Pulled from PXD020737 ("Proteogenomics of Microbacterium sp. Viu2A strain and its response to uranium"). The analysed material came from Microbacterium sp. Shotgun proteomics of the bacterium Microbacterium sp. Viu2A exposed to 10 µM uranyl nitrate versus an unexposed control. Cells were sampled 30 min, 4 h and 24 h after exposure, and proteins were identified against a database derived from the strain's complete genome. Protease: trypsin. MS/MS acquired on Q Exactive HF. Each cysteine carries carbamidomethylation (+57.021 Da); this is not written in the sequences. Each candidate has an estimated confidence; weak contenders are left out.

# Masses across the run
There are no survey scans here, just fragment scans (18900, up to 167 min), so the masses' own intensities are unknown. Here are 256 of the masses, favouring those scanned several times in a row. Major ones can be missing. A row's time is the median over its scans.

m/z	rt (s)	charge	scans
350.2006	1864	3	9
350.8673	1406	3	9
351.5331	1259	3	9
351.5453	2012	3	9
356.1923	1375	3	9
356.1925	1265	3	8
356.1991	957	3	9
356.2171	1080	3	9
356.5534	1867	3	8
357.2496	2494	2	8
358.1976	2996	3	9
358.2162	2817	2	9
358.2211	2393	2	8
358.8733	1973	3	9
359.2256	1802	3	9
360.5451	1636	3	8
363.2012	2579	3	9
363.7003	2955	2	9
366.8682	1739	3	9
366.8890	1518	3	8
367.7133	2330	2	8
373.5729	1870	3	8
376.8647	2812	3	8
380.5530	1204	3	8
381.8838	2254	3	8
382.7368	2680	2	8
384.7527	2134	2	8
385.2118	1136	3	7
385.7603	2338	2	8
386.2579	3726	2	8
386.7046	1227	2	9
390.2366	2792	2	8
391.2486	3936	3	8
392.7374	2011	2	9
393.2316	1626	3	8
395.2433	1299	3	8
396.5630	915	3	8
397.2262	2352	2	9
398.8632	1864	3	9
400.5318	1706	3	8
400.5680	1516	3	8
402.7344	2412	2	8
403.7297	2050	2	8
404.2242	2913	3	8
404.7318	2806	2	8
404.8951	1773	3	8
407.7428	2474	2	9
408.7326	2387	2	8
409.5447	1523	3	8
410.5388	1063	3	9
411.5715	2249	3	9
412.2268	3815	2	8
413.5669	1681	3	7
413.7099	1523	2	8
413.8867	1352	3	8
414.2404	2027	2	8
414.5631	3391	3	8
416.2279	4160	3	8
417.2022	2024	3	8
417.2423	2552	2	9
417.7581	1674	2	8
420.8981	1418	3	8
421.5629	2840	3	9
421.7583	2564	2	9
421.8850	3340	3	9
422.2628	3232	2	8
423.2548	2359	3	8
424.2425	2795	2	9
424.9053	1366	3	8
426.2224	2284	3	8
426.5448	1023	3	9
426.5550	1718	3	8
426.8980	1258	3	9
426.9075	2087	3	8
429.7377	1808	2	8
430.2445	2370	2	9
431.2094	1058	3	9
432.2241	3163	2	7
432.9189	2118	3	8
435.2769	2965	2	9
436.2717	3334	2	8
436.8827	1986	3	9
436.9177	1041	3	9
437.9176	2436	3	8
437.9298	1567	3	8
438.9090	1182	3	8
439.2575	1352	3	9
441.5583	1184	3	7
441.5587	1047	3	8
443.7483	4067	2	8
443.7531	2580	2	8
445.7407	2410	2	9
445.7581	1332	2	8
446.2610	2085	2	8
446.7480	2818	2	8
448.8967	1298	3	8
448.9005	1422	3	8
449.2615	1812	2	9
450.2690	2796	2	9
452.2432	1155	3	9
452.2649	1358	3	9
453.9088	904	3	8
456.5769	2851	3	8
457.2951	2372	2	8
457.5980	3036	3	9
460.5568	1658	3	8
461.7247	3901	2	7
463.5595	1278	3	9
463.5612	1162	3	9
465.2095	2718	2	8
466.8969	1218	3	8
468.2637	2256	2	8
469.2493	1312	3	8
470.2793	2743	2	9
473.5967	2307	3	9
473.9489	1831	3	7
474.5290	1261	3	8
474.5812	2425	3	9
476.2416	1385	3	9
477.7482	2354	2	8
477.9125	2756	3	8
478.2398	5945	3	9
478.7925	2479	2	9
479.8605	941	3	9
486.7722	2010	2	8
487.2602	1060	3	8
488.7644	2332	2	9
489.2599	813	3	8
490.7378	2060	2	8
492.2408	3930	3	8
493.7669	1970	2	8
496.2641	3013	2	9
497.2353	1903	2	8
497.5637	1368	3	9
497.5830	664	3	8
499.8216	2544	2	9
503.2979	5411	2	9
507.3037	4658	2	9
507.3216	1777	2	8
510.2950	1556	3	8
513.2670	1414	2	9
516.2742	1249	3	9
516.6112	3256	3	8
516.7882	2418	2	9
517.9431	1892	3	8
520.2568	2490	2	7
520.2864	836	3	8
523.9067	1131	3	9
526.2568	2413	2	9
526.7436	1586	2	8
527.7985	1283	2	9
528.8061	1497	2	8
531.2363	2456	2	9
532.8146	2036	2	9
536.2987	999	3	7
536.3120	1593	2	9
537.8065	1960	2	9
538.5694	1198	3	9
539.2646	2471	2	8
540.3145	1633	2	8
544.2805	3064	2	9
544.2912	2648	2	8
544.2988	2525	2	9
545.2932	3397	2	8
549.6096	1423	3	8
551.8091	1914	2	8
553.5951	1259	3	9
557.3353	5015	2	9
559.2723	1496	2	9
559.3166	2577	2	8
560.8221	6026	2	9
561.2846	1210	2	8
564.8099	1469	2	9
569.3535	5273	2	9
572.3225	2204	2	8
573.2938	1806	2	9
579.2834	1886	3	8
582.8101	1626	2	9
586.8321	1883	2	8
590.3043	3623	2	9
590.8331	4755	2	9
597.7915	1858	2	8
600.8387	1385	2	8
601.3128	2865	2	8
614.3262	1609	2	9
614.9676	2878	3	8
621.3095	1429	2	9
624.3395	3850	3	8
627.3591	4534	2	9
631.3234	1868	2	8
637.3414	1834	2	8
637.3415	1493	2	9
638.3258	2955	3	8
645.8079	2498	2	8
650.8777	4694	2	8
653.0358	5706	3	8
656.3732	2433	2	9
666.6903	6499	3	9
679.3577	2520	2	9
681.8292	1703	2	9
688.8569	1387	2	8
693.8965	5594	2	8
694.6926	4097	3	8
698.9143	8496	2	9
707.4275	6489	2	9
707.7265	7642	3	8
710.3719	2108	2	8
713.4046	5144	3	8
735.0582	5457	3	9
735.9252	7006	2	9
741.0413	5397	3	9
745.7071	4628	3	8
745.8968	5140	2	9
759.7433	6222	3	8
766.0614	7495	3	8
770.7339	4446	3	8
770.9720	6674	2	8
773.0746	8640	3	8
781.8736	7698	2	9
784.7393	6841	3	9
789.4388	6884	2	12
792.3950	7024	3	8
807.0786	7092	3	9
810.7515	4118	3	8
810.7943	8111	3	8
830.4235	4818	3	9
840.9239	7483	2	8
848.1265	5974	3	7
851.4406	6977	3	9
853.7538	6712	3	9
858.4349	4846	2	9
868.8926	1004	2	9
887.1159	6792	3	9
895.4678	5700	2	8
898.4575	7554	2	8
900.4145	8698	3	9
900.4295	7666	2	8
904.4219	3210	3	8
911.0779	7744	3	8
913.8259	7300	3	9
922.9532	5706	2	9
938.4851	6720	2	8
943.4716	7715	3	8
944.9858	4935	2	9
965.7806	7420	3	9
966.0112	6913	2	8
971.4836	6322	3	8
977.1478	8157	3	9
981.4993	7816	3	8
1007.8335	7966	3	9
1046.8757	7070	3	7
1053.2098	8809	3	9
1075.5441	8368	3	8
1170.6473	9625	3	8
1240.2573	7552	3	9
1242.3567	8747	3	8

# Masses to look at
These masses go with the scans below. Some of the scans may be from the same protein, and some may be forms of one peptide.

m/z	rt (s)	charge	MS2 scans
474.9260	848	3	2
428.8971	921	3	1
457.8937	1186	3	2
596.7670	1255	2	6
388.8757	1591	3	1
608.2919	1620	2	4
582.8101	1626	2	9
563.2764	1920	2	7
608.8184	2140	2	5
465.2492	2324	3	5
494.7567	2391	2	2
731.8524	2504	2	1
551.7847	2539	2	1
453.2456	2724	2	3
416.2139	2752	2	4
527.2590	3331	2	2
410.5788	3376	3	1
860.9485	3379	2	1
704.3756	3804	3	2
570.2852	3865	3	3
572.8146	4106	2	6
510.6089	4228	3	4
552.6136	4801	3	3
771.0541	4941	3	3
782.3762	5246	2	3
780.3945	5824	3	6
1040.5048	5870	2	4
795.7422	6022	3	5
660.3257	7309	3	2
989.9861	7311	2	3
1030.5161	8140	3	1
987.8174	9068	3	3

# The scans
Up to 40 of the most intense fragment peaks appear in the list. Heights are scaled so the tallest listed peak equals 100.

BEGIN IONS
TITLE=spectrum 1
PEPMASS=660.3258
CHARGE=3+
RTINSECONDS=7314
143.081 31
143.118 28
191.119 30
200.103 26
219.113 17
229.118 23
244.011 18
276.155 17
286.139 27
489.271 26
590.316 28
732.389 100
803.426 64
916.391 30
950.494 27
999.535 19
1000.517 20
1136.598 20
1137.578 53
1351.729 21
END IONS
Putative peptide: VDTDAELDGIFAAATAAAEK
Reliability: 90%
Not ruled out: none
Protein: L-glutamate gamma-semialdehyde dehydrogenase (F6W70_01005, A0AAD3ZZ11, Microbacterium maritypicum)
Labelled peaks: y(8) at 732.389; y(9) at 803.426; int(AA) at 143.081; b(9) at 916.391; int(FA-CO) at 191.119; y(6) at 590.316; int(LDG) at 286.139; y(10) at 950.494; y(5) at 489.271; int(LD) at 229.118; y(2) at 276.155; int(FA) at 219.113

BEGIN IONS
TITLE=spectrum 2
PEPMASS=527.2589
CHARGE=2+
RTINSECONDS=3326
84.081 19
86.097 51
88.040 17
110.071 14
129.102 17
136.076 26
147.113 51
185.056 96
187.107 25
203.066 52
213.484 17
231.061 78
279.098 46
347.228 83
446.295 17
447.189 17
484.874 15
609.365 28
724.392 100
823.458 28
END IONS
Putative peptide: DDVDYVSIK
Reliability: 99%
Not ruled out: none
Protein: L-glutamate gamma-semialdehyde dehydrogenase (F6W70_01005, A0AAD3ZZ11, Microbacterium maritypicum)
Labelled peaks: y(6) at 724.392; y(3) at 347.228; b(2) at 231.061; a(2) at 203.066; L/I immonium at 86.097; y(1) at 147.113; int(DY) at 279.098; y(7) at 823.458; y(5) at 609.365; Y immonium at 136.076; int(VS) at 187.107; K-NH3 immonium at 84.081; y(4) at 446.295; y(1)-H2O at 129.102; a(1) at 88.040

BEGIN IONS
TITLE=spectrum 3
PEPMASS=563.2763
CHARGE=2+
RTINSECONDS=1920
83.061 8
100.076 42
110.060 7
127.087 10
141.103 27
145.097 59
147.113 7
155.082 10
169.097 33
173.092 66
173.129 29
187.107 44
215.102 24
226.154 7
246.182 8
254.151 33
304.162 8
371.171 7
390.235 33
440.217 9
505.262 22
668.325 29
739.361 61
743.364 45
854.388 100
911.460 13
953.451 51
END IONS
Putative peptide: ATVDAYDGSVK
Reliability: 99%
Not ruled out: none
Protein: UPF0182 protein F6W70_05645 (F6W70_05645, A0AAD3ZZE3, Microbacterium maritypicum)
Labelled peaks: y(8) at 854.388; b(2) at 173.092; y(7) at 739.361; a(2) at 145.097; y(9) at 953.451; int(SV) at 187.107; int(SV-H2O) at 169.097; b(3)-H2O at 254.151; y(4) at 390.235; y(6) at 668.325; int(VD) at 215.102; y(5) at 505.262; b(2)-H2O at 155.082; b(5)-H2O at 440.217; y(2) at 246.182; y(1) at 147.113

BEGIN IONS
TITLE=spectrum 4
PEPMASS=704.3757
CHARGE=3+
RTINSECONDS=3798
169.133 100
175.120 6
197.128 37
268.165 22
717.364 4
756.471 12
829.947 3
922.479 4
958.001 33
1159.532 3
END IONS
Putative peptide: PVAADTTTPRTEDVAALVQR
Reliability: 60%
Not ruled out: none
Protein: L-glutamate gamma-semialdehyde dehydrogenase (F6W70_01005, A0AAD3ZZ11, Microbacterium maritypicum), if the peptide is right
Labelled peaks: a(2) at 169.133; b(2) at 197.128; y(18)++ at 958.001; b(3) at 268.165; y(7) at 756.471; y(1) at 175.120; y(17)++ at 922.479

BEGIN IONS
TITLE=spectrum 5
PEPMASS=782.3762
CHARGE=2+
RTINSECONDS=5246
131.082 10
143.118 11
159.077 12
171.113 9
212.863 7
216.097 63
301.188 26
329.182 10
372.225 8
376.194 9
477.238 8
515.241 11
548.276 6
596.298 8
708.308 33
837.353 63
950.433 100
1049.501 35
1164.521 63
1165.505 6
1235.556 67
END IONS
Putative peptide: SAGLADVLECATGGSR
Reliability: 99%
Not ruled out: none
Protein: Uncharacterized protein (NMQ05_09175, A0ACD4BBW7, Microbacterium maritypicum)
Labelled peaks: y(9) at 950.433; y(12) at 1235.556; y(8) at 837.353; b(3) at 216.097; y(11) at 1164.521; y(10) at 1049.501; y(7) at 708.308; a(4) at 301.188; b(2) at 159.077; b(6) at 515.241; int(GL-CO) at 143.118; b(4) at 329.182; a(2) at 131.082; y(4) at 376.194; int(GL) at 171.113; b(7)-H2O at 596.298; y(5) at 477.238; y(6) at 548.276

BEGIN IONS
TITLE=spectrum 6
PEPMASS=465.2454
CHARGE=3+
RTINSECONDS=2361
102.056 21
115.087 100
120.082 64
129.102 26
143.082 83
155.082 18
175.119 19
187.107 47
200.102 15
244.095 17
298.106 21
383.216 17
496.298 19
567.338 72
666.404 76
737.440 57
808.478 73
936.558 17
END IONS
Putative peptide: AAEDAGAAAVALHAR
Reliability: 99%
Not ruled out: none
Protein: tRNA-dihydrouridine synthase (dusB, A0AAD4A0G5, Microbacterium maritypicum)
Labelled peaks: a(2) at 115.087; b(2) at 143.082; y(6) at 666.404; y(8) at 808.478; y(5) at 567.338; y(7) at 737.440; E immonium at 102.056; y(4) at 496.298; y(1) at 175.119; int(DAG) at 244.095; y(3) at 383.216; int(AGA) at 200.102

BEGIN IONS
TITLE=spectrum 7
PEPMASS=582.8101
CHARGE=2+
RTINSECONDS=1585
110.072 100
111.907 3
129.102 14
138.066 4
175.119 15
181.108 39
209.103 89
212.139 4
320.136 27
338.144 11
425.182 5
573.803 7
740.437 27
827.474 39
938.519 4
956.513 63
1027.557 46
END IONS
Putative peptide: HAESPNLAAVR
Reliability: 99%
Not ruled out: none
Protein: Magnesium and cobalt transport protein CorA (NMQ05_00795, A0ACD4B5Y4, Microbacterium maritypicum)
Labelled peaks: H immonium at 110.072; b(2) at 209.103; y(9) at 956.513; y(10) at 1027.557; a(2) at 181.108; y(8) at 827.474; y(7) at 740.437; b(3)-H2O at 320.136; y(1) at 175.119; b(3) at 338.144; precursor-H2O++ at 573.803; b(4) at 425.182; y(9)-H2O at 938.519

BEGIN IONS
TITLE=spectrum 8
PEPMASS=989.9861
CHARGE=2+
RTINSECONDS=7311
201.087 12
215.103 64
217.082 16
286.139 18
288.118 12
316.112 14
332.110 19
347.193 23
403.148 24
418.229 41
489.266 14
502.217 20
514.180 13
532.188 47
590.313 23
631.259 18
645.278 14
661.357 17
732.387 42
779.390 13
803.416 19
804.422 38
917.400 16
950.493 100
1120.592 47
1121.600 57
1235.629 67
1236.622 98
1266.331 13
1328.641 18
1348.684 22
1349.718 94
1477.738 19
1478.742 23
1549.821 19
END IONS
Same neutral mass as scan 1, at another charge and at about the same time. Recurring here: that scan's y(5), y(6), y(8), y(9) and y(10).
Putative peptide: VDTDAELDGIFAAATAAAEK
Reliability: 99%
Not ruled out: none
Protein: L-glutamate gamma-semialdehyde dehydrogenase (F6W70_01005, A0AAD3ZZ11, Microbacterium maritypicum)
Labelled peaks: y(10) at 950.493; y(13) M+1 at 1236.622; y(13) at 1235.629; b(2) at 215.103; y(12) M+1 at 1121.600; y(12) at 1120.592; y(8) at 732.387; y(4) at 418.229; int(DTDA) at 403.148; y(3) at 347.193; y(15) M+1 at 1478.742; y(6) at 590.313; b(5) at 502.217; int(DTD) at 332.110; y(9) at 803.416; y(15) at 1477.738; int(LDG) at 286.139; b(6) at 631.259; y(7) at 661.357; int(DT) at 217.082; int(DAE) at 316.112; y(5) at 489.266; int(AE) at 201.087; int(TDA) at 288.118

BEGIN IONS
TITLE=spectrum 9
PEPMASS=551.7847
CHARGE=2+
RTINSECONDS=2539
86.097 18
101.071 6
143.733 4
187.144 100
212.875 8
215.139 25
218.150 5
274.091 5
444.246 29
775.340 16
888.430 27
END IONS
Putative peptide: TLIDTDPEAK
Reliability: 90%
Not ruled out: none
Protein: DNA polymerase III subunit alpha (MLI01_10690, A0A4Y4B7F9, Microbacterium maritypicum)
Labelled peaks: a(2) at 187.144; y(4) at 444.246; y(8) at 888.430; b(2) at 215.139; L/I immonium at 86.097; y(7) at 775.340; y(2) at 218.150

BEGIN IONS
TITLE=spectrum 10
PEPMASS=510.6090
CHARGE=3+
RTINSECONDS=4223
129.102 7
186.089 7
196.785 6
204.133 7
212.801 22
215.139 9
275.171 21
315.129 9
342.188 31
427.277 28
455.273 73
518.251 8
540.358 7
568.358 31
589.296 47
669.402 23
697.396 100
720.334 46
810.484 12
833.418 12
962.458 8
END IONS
Putative peptide: RGQLIEIMANEAGK
Reliability: 99%
Not ruled out: none
Protein: L-glutamate gamma-semialdehyde dehydrogenase (F6W70_01005, A0AAD3ZZ11, Microbacterium maritypicum)
Labelled peaks: b(6) at 697.396; b(4) at 455.273; y(6) at 589.296; y(7) at 720.334; b(3) at 342.188; b(5) at 568.358; a(4) at 427.277; a(6) at 669.402; y(3) at 275.171; b(7) at 810.484; y(8) at 833.418; int(ANE) at 315.129; y(5) at 518.251; y(9) at 962.458; y(1)-H2O at 129.102; int(GQ) at 186.089; y(2) at 204.133; a(5) at 540.358

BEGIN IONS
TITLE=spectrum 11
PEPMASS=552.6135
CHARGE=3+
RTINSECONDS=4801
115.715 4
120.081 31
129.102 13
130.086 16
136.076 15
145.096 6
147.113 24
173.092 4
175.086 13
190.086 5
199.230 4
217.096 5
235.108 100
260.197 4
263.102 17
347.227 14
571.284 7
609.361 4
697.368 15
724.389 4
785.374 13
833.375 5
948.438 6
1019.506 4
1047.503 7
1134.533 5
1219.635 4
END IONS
Against scan 2, the neutral mass is about 602.32 Da heavier. Shared peaks include that scan's y(1), y(3), y(5) and y(6). Moved by the same mass: that scan's b(2) to 833.375 (b(7) here).
Putative peptide: DFLARDDVDYVSIK
Reliability: 99%
Not ruled out: none
Protein: L-glutamate gamma-semialdehyde dehydrogenase (F6W70_01005, A0AAD3ZZ11, Microbacterium maritypicum)
Labelled peaks: a(2) at 235.108; F immonium at 120.081; y(1) at 147.113; b(2) at 263.102; y(1)-NH3 at 130.086; Y immonium at 136.076; y(12)++ at 697.368; y(3) at 347.227; y(1)-H2O at 129.102; b(7) at 833.375; y(6) at 724.389; y(2) at 260.197; y(5) at 609.361

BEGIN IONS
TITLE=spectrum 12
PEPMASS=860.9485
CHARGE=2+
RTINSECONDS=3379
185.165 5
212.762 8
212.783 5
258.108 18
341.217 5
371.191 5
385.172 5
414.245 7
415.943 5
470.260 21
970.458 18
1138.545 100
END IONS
Putative peptide: LVQEIPAPTGDADAPAR
Reliability: 90%
Not ruled out: none
Protein: Elongation factor 4 (lepA, A0AAJ5VDQ4, Microbacterium maritypicum)
Labelled peaks: y(12) at 1138.545; b(4) at 470.260; int(QE) at 258.108; y(10) at 970.458; y(4) at 414.245; b(3) at 341.217; a(2) at 185.165; int(QEI) at 371.191

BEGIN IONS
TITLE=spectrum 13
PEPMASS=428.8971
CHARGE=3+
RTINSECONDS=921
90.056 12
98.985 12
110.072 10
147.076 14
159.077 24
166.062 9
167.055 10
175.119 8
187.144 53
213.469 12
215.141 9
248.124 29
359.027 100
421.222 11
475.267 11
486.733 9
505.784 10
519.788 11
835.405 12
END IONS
Putative peptide: RRGGSGAGAAPVTGA
Reliability: 90%
Not ruled out: none
Protein: RNA helicase (F6W70_05590, A0AAD3X5I7, Microbacterium maritypicum)
Labelled peaks: y(3) at 248.124; y(2) at 147.076; y(1) at 90.056; b(10)++ at 421.222

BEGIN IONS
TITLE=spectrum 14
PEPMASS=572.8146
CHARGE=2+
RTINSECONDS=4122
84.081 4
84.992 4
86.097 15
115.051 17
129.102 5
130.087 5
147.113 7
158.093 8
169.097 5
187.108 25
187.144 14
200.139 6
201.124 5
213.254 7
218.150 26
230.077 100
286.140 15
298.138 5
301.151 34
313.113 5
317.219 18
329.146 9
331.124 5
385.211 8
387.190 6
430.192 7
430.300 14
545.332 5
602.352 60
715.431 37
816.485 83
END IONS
Putative peptide: GGDVTIGDLVAK
Reliability: 99%
Not ruled out: none
Protein: 50S ribosomal protein L15 (rplO, A0ACD4B4E9, Microbacterium maritypicum)
Labelled peaks: b(3) at 230.077; y(8) at 816.485; y(6) at 602.352; y(7) at 715.431; a(4) at 301.151; y(2) at 218.150; y(3) at 317.219; b(2) at 115.051; int(IGD) at 286.140; L/I immonium at 86.097; y(4) at 430.300; b(4) at 329.146; int(GDLV) at 385.211; y(1) at 147.113; b(5) at 430.192; int(TIGD) at 387.190; y(2)-H2O at 200.139; y(5) at 545.332; y(1)-H2O at 129.102; y(1)-NH3 at 130.087; y(2)-NH3 at 201.124; K-NH3 immonium at 84.081

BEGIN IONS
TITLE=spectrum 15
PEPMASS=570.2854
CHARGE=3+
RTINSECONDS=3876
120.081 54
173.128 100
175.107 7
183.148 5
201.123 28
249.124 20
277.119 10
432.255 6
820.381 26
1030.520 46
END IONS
Putative peptide: SLFETTPLSDADKER
Reliability: 90%
Not ruled out: none
Protein: Adenylosuccinate lyase (purB, A0ACD4BAY7, Microbacterium maritypicum)
Labelled peaks: a(2) at 173.128; F immonium at 120.081; y(9) at 1030.520; b(2) at 201.123; y(7) at 820.381; int(FE-CO) at 249.124; int(FE) at 277.119; y(3) at 432.255

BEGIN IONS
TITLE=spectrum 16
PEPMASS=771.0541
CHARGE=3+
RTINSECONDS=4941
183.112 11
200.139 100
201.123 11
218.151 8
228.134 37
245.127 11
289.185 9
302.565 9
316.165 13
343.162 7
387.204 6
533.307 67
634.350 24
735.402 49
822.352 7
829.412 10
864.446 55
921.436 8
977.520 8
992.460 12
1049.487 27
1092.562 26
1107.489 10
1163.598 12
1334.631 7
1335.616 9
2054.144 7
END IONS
Putative peptide: NIDGTKEAYGVADLETTPFAAK
Reliability: 99%
Not ruled out: none
Protein: UPF0182 protein F6W70_05645 (F6W70_05645, A0AAD3ZZE3, Microbacterium maritypicum)
Labelled peaks: a(2) at 200.139; y(5) at 533.307; y(8) at 864.446; y(7) at 735.402; b(2) at 228.134; b(10) at 1049.487; y(10) at 1092.562; y(6) at 634.350; int(PFA) at 316.165; b(9) at 992.460; y(11) at 1163.598; int(PF) at 245.127; y(2)-NH3 at 201.123; b(8) at 829.412; y(3) at 289.185; y(2) at 218.151; y(9) at 977.520; b(13) at 1334.631; b(3) at 343.162; int(PFAA) at 387.204

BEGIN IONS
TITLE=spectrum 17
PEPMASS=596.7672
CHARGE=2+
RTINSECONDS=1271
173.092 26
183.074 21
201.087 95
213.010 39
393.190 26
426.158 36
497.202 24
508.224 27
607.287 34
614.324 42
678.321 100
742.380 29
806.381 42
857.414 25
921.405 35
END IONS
Putative peptide: EAADGAAVDAM(ox)R
Reliability: 99%
Not ruled out: none
Protein: Class II fructose-bisphosphatase (glpX, A0ACD4B3B9, Microbacterium maritypicum)
Labelled peaks: y(6) at 678.321; b(2) at 201.087; y(8) at 806.381; y(6)-CH4SO at 614.324; b(5)-H2O at 426.158; y(9) at 921.405; y(5) at 607.287; y(8)-CH4SO at 742.380; y(4) at 508.224; y(3) at 393.190; a(2) at 173.092; y(9)-CH4SO at 857.414; b(6)-H2O at 497.202; b(2)-H2O at 183.074

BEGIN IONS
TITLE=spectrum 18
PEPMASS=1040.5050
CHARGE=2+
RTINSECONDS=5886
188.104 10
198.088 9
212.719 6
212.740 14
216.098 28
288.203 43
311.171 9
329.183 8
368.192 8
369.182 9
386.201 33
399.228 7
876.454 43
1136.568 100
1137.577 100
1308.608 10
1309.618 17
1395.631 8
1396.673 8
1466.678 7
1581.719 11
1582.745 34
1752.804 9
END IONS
Putative peptide: NTLGIDASGDPYPTFQDLR
Reliability: 99%
Not ruled out: none
Protein: ABC transporter substrate-binding protein (F6W70_05415, A0AAD3ZZA7, Microbacterium maritypicum)
Labelled peaks: y(9) M+1 at 1137.577; y(9) at 1136.568; y(2) at 288.203; y(7) at 876.454; b(4) at 386.201; b(2) at 216.098; y(14) at 1581.719; a(2) at 188.104; y(11) at 1308.608; b(3)-H2O at 311.171; b(4)-NH3 at 369.182; b(2)-H2O at 198.088; y(12) at 1395.631; b(4)-H2O at 368.192; b(3) at 329.183; y(13) at 1466.678

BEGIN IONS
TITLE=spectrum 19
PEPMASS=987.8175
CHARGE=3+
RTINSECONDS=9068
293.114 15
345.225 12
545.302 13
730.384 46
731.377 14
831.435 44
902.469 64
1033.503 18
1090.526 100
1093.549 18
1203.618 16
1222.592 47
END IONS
Putative peptide: GVADPTGADPLVEYEMLLGMATGQAEAVR
Reliability: 90%
Not ruled out: none
Protein: L-glutamate gamma-semialdehyde dehydrogenase (F6W70_01005, A0AAD3ZZ11, Microbacterium maritypicum)
Labelled peaks: y(11) at 1090.526; y(9) at 902.469; b(13) at 1222.592; y(7) at 730.384; y(8) at 831.435; b(12) at 1093.549; y(10) at 1033.503; y(12) at 1203.618; int(EY) at 293.114; y(5) at 545.302; y(3) at 345.225

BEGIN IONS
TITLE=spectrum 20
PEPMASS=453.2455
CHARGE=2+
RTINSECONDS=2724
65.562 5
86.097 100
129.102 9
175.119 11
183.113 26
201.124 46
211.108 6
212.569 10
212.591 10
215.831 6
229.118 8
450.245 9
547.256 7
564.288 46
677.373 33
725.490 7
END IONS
Putative peptide: EVINFQR
Reliability: 99%
Not ruled out: none
Protein: Magnesium and cobalt transport protein CorA (NMQ05_00795, A0ACD4B5Y4, Microbacterium maritypicum)
Labelled peaks: L/I immonium at 86.097; y(4) at 564.288; a(2) at 201.124; y(5) at 677.373; y(1) at 175.119; y(3) at 450.245; b(2) at 229.118; b(2)-H2O at 211.108

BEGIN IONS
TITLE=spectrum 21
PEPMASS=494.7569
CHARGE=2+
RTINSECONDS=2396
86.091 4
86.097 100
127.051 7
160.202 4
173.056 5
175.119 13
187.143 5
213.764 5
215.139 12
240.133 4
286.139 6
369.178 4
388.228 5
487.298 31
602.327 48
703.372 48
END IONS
Putative peptide: GDLTDVNVR
Reliability: 99%
Not ruled out: none
Protein: ABC transporter substrate-binding protein (MLI01_30340, A0A4Y4BBE4, Microbacterium maritypicum)
Labelled peaks: L/I immonium at 86.097; y(5) at 602.327; y(6) at 703.372; y(4) at 487.298; y(1) at 175.119; int(LT) at 215.139; b(3) at 286.139; b(2) at 173.056; y(3) at 388.228; int(LT-CO) at 187.143; b(4)-H2O at 369.178

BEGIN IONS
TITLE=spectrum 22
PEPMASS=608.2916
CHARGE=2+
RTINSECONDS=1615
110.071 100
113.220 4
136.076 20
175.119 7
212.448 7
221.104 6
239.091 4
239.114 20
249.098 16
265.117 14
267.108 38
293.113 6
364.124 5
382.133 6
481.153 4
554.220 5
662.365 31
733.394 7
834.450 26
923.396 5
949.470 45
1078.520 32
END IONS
Putative peptide: HEDTAPGFVSR
Reliability: 99%
Not ruled out: none
Protein: Glycerol-3-phosphate dehydrogenase/oxidase (PWF71_08975, A0AAJ5SGR0, Microbacterium maritypicum)
Labelled peaks: H immonium at 110.071; y(9) at 949.470; b(2) at 267.108; y(10) at 1078.520; y(6) at 662.365; y(8) at 834.450; a(2) at 239.114; b(2)-H2O at 249.098; y(7) at 733.394; y(1) at 175.119; b(3) at 382.133; b(5) at 554.220; b(3)-H2O at 364.124

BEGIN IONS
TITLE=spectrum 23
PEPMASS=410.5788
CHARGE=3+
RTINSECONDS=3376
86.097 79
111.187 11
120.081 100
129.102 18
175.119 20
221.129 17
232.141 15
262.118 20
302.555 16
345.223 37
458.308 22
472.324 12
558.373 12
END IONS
Putative peptide: LKNLTSDLIGR
Reliability: 90%
Not ruled out: none
Protein: Deoxyguanosinetriphosphate triphosphohydrolase (F6W70_09465, A0AAD4A0A5, Microbacterium maritypicum)
Labelled peaks: L/I immonium at 86.097; y(3) at 345.223; y(4) at 458.308; y(1) at 175.119; y(2) at 232.141

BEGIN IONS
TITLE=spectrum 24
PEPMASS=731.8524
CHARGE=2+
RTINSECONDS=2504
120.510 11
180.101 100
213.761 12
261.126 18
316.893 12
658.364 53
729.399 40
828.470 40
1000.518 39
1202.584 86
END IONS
Putative peptide: LM(ox)SDGDVAGGINAAR
Reliability: 90%
Not ruled out: none
Protein: Class II fructose-bisphosphatase (glpX, A0ACD4B3B9, Microbacterium maritypicum)
Labelled peaks: y(13) at 1202.584; y(7) at 658.364; y(8) at 729.399; y(9) at 828.470; y(11) at 1000.518; b(2) at 261.126

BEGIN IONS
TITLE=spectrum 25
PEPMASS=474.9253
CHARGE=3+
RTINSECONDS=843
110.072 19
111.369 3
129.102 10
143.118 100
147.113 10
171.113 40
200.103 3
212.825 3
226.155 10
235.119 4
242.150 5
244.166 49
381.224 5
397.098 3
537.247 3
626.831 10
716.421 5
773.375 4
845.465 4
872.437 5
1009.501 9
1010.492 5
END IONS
Putative peptide: AVAAGAHEVHVHPK
Reliability: 99%
Not ruled out: none
Protein: 3-keto-5-aminohexanoate cleavage protein (PWF71_01055, A0AAJ5VBM7, Microbacterium maritypicum)
Labelled peaks: a(2) at 143.118; y(2) at 244.166; b(2) at 171.113; H immonium at 110.072; y(2)-H2O at 226.155; y(1) at 147.113; y(12)++ at 626.831; y(1)-H2O at 129.102; b(3) at 242.150; y(3) at 381.224; y(6) at 716.421; int(HP) at 235.119; y(7) at 845.465; int(AAG) at 200.103

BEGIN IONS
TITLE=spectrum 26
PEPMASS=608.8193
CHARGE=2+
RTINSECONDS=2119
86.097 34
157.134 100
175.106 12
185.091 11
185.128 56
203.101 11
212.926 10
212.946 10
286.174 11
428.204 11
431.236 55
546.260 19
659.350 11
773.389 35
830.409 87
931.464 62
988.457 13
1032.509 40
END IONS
Putative peptide: AITTGGGLDGAAGR
Reliability: 99%
Not ruled out: none
Protein: Sugar ABC transporter permease (MLI01_04570, A0A4Y4B4E5, Microbacterium maritypicum)
Labelled peaks: a(2) at 157.134; y(10) at 830.409; y(11) at 931.464; b(2) at 185.128; y(5) at 431.236; y(12) at 1032.509; y(9) at 773.389; L/I immonium at 86.097; y(6) at 546.260; int(TT-CO) at 175.106; y(7) at 659.350; b(3) at 286.174; int(TT) at 203.101; int(TT-H2O) at 185.091

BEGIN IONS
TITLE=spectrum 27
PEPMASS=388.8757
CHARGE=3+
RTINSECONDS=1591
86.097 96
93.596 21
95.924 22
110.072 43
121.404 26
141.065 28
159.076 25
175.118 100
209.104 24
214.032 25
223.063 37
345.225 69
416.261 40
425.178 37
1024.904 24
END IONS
The same neutral mass as scan 7, at another charge and at about the same time. Recurring here: that scan's b(2), b(4) and y(1).
Putative peptide: HAESPNLAAVR
Reliability: 99%
Not ruled out: none
Protein: Magnesium and cobalt transport protein CorA (NMQ05_00795, A0ACD4B5Y4, Microbacterium maritypicum)
Labelled peaks: y(1) at 175.118; L/I immonium at 86.097; y(3) at 345.225; H immonium at 110.072; y(4) at 416.261; b(4) at 425.178; b(2) at 209.104

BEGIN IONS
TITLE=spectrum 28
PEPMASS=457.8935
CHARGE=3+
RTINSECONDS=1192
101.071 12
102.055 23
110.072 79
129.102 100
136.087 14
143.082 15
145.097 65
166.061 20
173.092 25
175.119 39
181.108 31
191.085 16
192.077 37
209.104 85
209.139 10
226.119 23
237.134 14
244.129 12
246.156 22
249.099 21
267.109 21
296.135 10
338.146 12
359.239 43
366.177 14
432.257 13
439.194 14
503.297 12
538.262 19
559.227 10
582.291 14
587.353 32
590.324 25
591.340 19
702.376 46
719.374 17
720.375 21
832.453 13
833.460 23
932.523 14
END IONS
Putative peptide: AHSMDKDEVIAR
Reliability: 99%
Not ruled out: none
Protein: RNA helicase (F6W70_05590, A0AAD3X5I7, Microbacterium maritypicum)
Labelled peaks: b(2) at 209.104; H immonium at 110.072; y(6) at 702.376; y(3) at 359.239; y(1) at 175.119; y(5) at 587.353; a(2) at 181.108; E immonium at 102.055; y(2) at 246.156; y(10)++ at 582.291; b(3) at 296.135
Likely co-fragmented peptide: TAEHVIESAERK, 3+, precursor 457.24. Ions: b(2) at 173.092; y(3) at 432.257; b(4) at 439.194; y(4) at 503.297; b(5) at 538.262; y(5) at 590.324; y(6) at 719.374; y(7) at 832.453

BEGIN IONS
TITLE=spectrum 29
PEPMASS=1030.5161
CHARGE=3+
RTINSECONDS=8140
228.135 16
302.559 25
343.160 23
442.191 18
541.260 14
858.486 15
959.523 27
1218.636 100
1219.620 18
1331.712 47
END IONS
Relative to scan 19, this peptide measures about 128.10 Da heavier. Shifted by that mass: scan 19's y(7) to 858.486 (y(8) here), y(8) to 959.523 (y(9) here), y(11) to 1218.636 (y(12) here), y(12) to 1331.712 (y(13) here).
Putative peptide: GVADPTGADPLVEYEMLLGMATGQAEAVRK
Reliability: 60%
Not ruled out: none
Protein: L-glutamate gamma-semialdehyde dehydrogenase (F6W70_01005, A0AAD3ZZ11, Microbacterium maritypicum), if the peptide is right
Labelled peaks: y(12) at 1218.636; y(13) at 1331.712; y(9) at 959.523; b(4) at 343.160; int(PTGAD) at 442.191; b(3) at 228.135; y(8) at 858.486; b(6) at 541.260

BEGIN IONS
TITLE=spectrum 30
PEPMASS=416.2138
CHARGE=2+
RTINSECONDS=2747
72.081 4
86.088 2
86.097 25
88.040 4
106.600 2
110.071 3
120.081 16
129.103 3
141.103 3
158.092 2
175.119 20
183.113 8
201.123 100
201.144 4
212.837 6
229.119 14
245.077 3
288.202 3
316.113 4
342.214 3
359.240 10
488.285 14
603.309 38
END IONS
Putative peptide: DLDEALR
Reliability: 98%
Not ruled out: none
Protein: L-glutamate gamma-semialdehyde dehydrogenase (F6W70_01005, A0AAD3ZZ11, Microbacterium maritypicum)
Labelled peaks: a(2) at 201.123; y(5) at 603.309; L/I immonium at 86.097; y(1) at 175.119; b(2) at 229.119; y(4) at 488.285; y(3) at 359.240; a(1) at 88.040; int(DEA) at 316.113; int(DE) at 245.077; y(2) at 288.202; y(3)-NH3 at 342.214; y(1)-NH3 at 158.092

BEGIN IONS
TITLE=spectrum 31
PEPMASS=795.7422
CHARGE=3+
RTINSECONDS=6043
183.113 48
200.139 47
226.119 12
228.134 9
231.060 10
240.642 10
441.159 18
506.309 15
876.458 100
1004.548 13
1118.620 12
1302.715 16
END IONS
Putative peptide: QVDDYTFTIALNKPASDFALR
Reliability: 90%
Not ruled out: none
Protein: ABC transporter substrate-binding protein (F6W70_05415, A0AAD3ZZA7, Microbacterium maritypicum)
Labelled peaks: y(8) at 876.458; a(2) at 200.139; b(4)-NH3 at 441.159; y(12) at 1302.715; y(4) at 506.309; y(9) at 1004.548; int(DD) at 231.060; b(2) at 228.134

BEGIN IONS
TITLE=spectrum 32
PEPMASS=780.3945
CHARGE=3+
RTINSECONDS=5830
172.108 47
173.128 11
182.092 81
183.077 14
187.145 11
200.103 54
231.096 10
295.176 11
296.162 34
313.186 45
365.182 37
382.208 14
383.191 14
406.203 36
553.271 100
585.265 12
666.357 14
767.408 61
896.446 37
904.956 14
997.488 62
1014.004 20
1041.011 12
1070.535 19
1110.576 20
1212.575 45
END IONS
Putative peptide: QALSMAINRDEITETIFSGSR
Reliability: 99%
Not ruled out: none
Protein: ABC transporter substrate-binding protein (F6W70_05415, A0AAD3ZZA7, Microbacterium maritypicum)
Labelled peaks: y(5) at 553.271; b(2)-H2O at 182.092; y(9) at 997.488; y(7) at 767.408; b(2) at 200.103; a(2) at 172.108; b(3) at 313.186; b(11)-NH3 at 1212.575; y(8) at 896.446; y(4) at 406.203; b(3)-NH3 at 296.162; y(18)++ at 1014.004; y(10) at 1110.576; y(19)++ at 1070.535; y(6) at 666.357; b(2)-NH3 at 183.077; b(4)-NH3 at 383.191; y(16)++ at 904.956; b(4)-H2O at 382.208; b(6)-NH3 at 585.265; b(3)-H2O at 295.176; int(TE) at 231.096

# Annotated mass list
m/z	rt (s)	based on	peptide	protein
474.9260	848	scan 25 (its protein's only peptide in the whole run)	AVAAGAHEVHVHPK	3-keto-5-aminohexanoate cleavage protein (A0AAJ5VBM7) (rests on one peptide)
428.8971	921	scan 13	RRGGSGAGAAPVTGA	RNA helicase (A0AAD3X5I7)
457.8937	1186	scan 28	AHSMDKDEVIAR	RNA helicase (A0AAD3X5I7)
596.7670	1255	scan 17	EAADGAAVDAM(ox)R	glpX
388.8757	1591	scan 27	HAESPNLAAVR	Magnesium and cobalt transport protein CorA (A0ACD4B5Y4)
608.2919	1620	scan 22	HEDTAPGFVSR	Glycerol-3-phosphate dehydrogenase/oxidase (A0AAJ5SGR0)
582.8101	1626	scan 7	HAESPNLAAVR	Magnesium and cobalt transport protein CorA (A0ACD4B5Y4)
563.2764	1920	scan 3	ATVDAYDGSVK	UPF0182 protein F6W70_05645 (A0AAD3ZZE3)
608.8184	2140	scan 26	AITTGGGLDGAAGR	Sugar ABC transporter permease (A0A4Y4B4E5)
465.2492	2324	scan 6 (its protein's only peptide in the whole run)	AAEDAGAAAVALHAR	dusB (rests on one peptide)
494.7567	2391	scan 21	GDLTDVNVR	ABC transporter substrate-binding protein (A0A4Y4BBE4)
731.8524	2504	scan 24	LM(ox)SDGDVAGGINAAR	glpX
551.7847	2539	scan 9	TLIDTDPEAK	DNA polymerase III subunit alpha (A0A4Y4B7F9)
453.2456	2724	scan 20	EVINFQR	Magnesium and cobalt transport protein CorA (A0ACD4B5Y4)
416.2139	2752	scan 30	DLDEALR	L-glutamate gamma-semialdehyde dehydrogenase (A0AAD3ZZ11)
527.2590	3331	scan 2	DDVDYVSIK	L-glutamate gamma-semialdehyde dehydrogenase (A0AAD3ZZ11)
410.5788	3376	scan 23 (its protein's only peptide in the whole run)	LKNLTSDLIGR	Deoxyguanosinetriphosphate triphosphohydrolase (A0AAD4A0A5) (rests on one peptide)
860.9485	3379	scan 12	LVQEIPAPTGDADAPAR	lepA
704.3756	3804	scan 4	PVAADTTTPRTEDVAALVQR (uncertain)	L-glutamate gamma-semialdehyde dehydrogenase (A0AAD3ZZ11), if the peptide is right
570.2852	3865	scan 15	SLFETTPLSDADKER	purB
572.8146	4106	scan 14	GGDVTIGDLVAK	rplO
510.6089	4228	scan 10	RGQLIEIMANEAGK	L-glutamate gamma-semialdehyde dehydrogenase (A0AAD3ZZ11)
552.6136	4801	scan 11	DFLARDDVDYVSIK	L-glutamate gamma-semialdehyde dehydrogenase (A0AAD3ZZ11)
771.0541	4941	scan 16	NIDGTKEAYGVADLETTPFAAK	UPF0182 protein F6W70_05645 (A0AAD3ZZE3)
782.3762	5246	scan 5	SAGLADVLECATGGSR	Uncharacterized protein (A0ACD4BBW7)
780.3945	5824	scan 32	QALSMAINRDEITETIFSGSR	ABC transporter substrate-binding protein (A0AAD3ZZA7)
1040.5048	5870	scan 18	NTLGIDASGDPYPTFQDLR	ABC transporter substrate-binding protein (A0AAD3ZZA7)
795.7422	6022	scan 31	QVDDYTFTIALNKPASDFALR	ABC transporter substrate-binding protein (A0AAD3ZZA7)
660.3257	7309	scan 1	VDTDAELDGIFAAATAAAEK	L-glutamate gamma-semialdehyde dehydrogenase (A0AAD3ZZ11)
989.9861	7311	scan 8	VDTDAELDGIFAAATAAAEK	L-glutamate gamma-semialdehyde dehydrogenase (A0AAD3ZZ11)
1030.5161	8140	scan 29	GVADPTGADPLVEYEMLLGMATGQAEAVRK (uncertain)	L-glutamate gamma-semialdehyde dehydrogenase (A0AAD3ZZ11), if the peptide is right
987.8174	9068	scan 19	GVADPTGADPLVEYEMLLGMATGQAEAVR	L-glutamate gamma-semialdehyde dehydrogenase (A0AAD3ZZ11)

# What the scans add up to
- Scans 1, 2, 8, 10, 11, 19 and 30: 6 peptides of L-glutamate gamma-semialdehyde dehydrogenase (F6W70_01005, A0AAD3ZZ11, Microbacterium maritypicum). These scans cover residues 166-179, 362-390, 524-543, 567-580 and 867-873 of its 1156 residues. Scans 4 and 29 may belong here too.
- Scans 3 and 16: 2 peptides of UPF0182 protein F6W70_05645 (F6W70_05645, A0AAD3ZZE3, Microbacterium maritypicum). These scans cover residues 324-345 and 631-641 of its 970 residues.
- Scans 7, 20 and 27: 2 peptides of Magnesium and cobalt transport protein CorA (NMQ05_00795, A0ACD4B5Y4, Microbacterium maritypicum). These scans cover residues 115-125 and 192-198 of its 334 residues.
- Scans 13 and 28: 2 peptides of RNA helicase (F6W70_05590, A0AAD3X5I7, Microbacterium maritypicum). These scans cover residues 225-236 and 492-506 of its 506 residues.
- Scans 17 and 24: 2 peptides of Class II fructose-bisphosphatase (glpX, A0ACD4B3B9, Microbacterium maritypicum). These scans cover residues 42-53 and 196-210 of its 328 residues.
- Scans 18, 31 and 32: 3 peptides of ABC transporter substrate-binding protein (F6W70_05415, A0AAD3ZZA7, Microbacterium maritypicum). These scans cover residues 169-189, 324-344 and 415-433 of its 550 residues.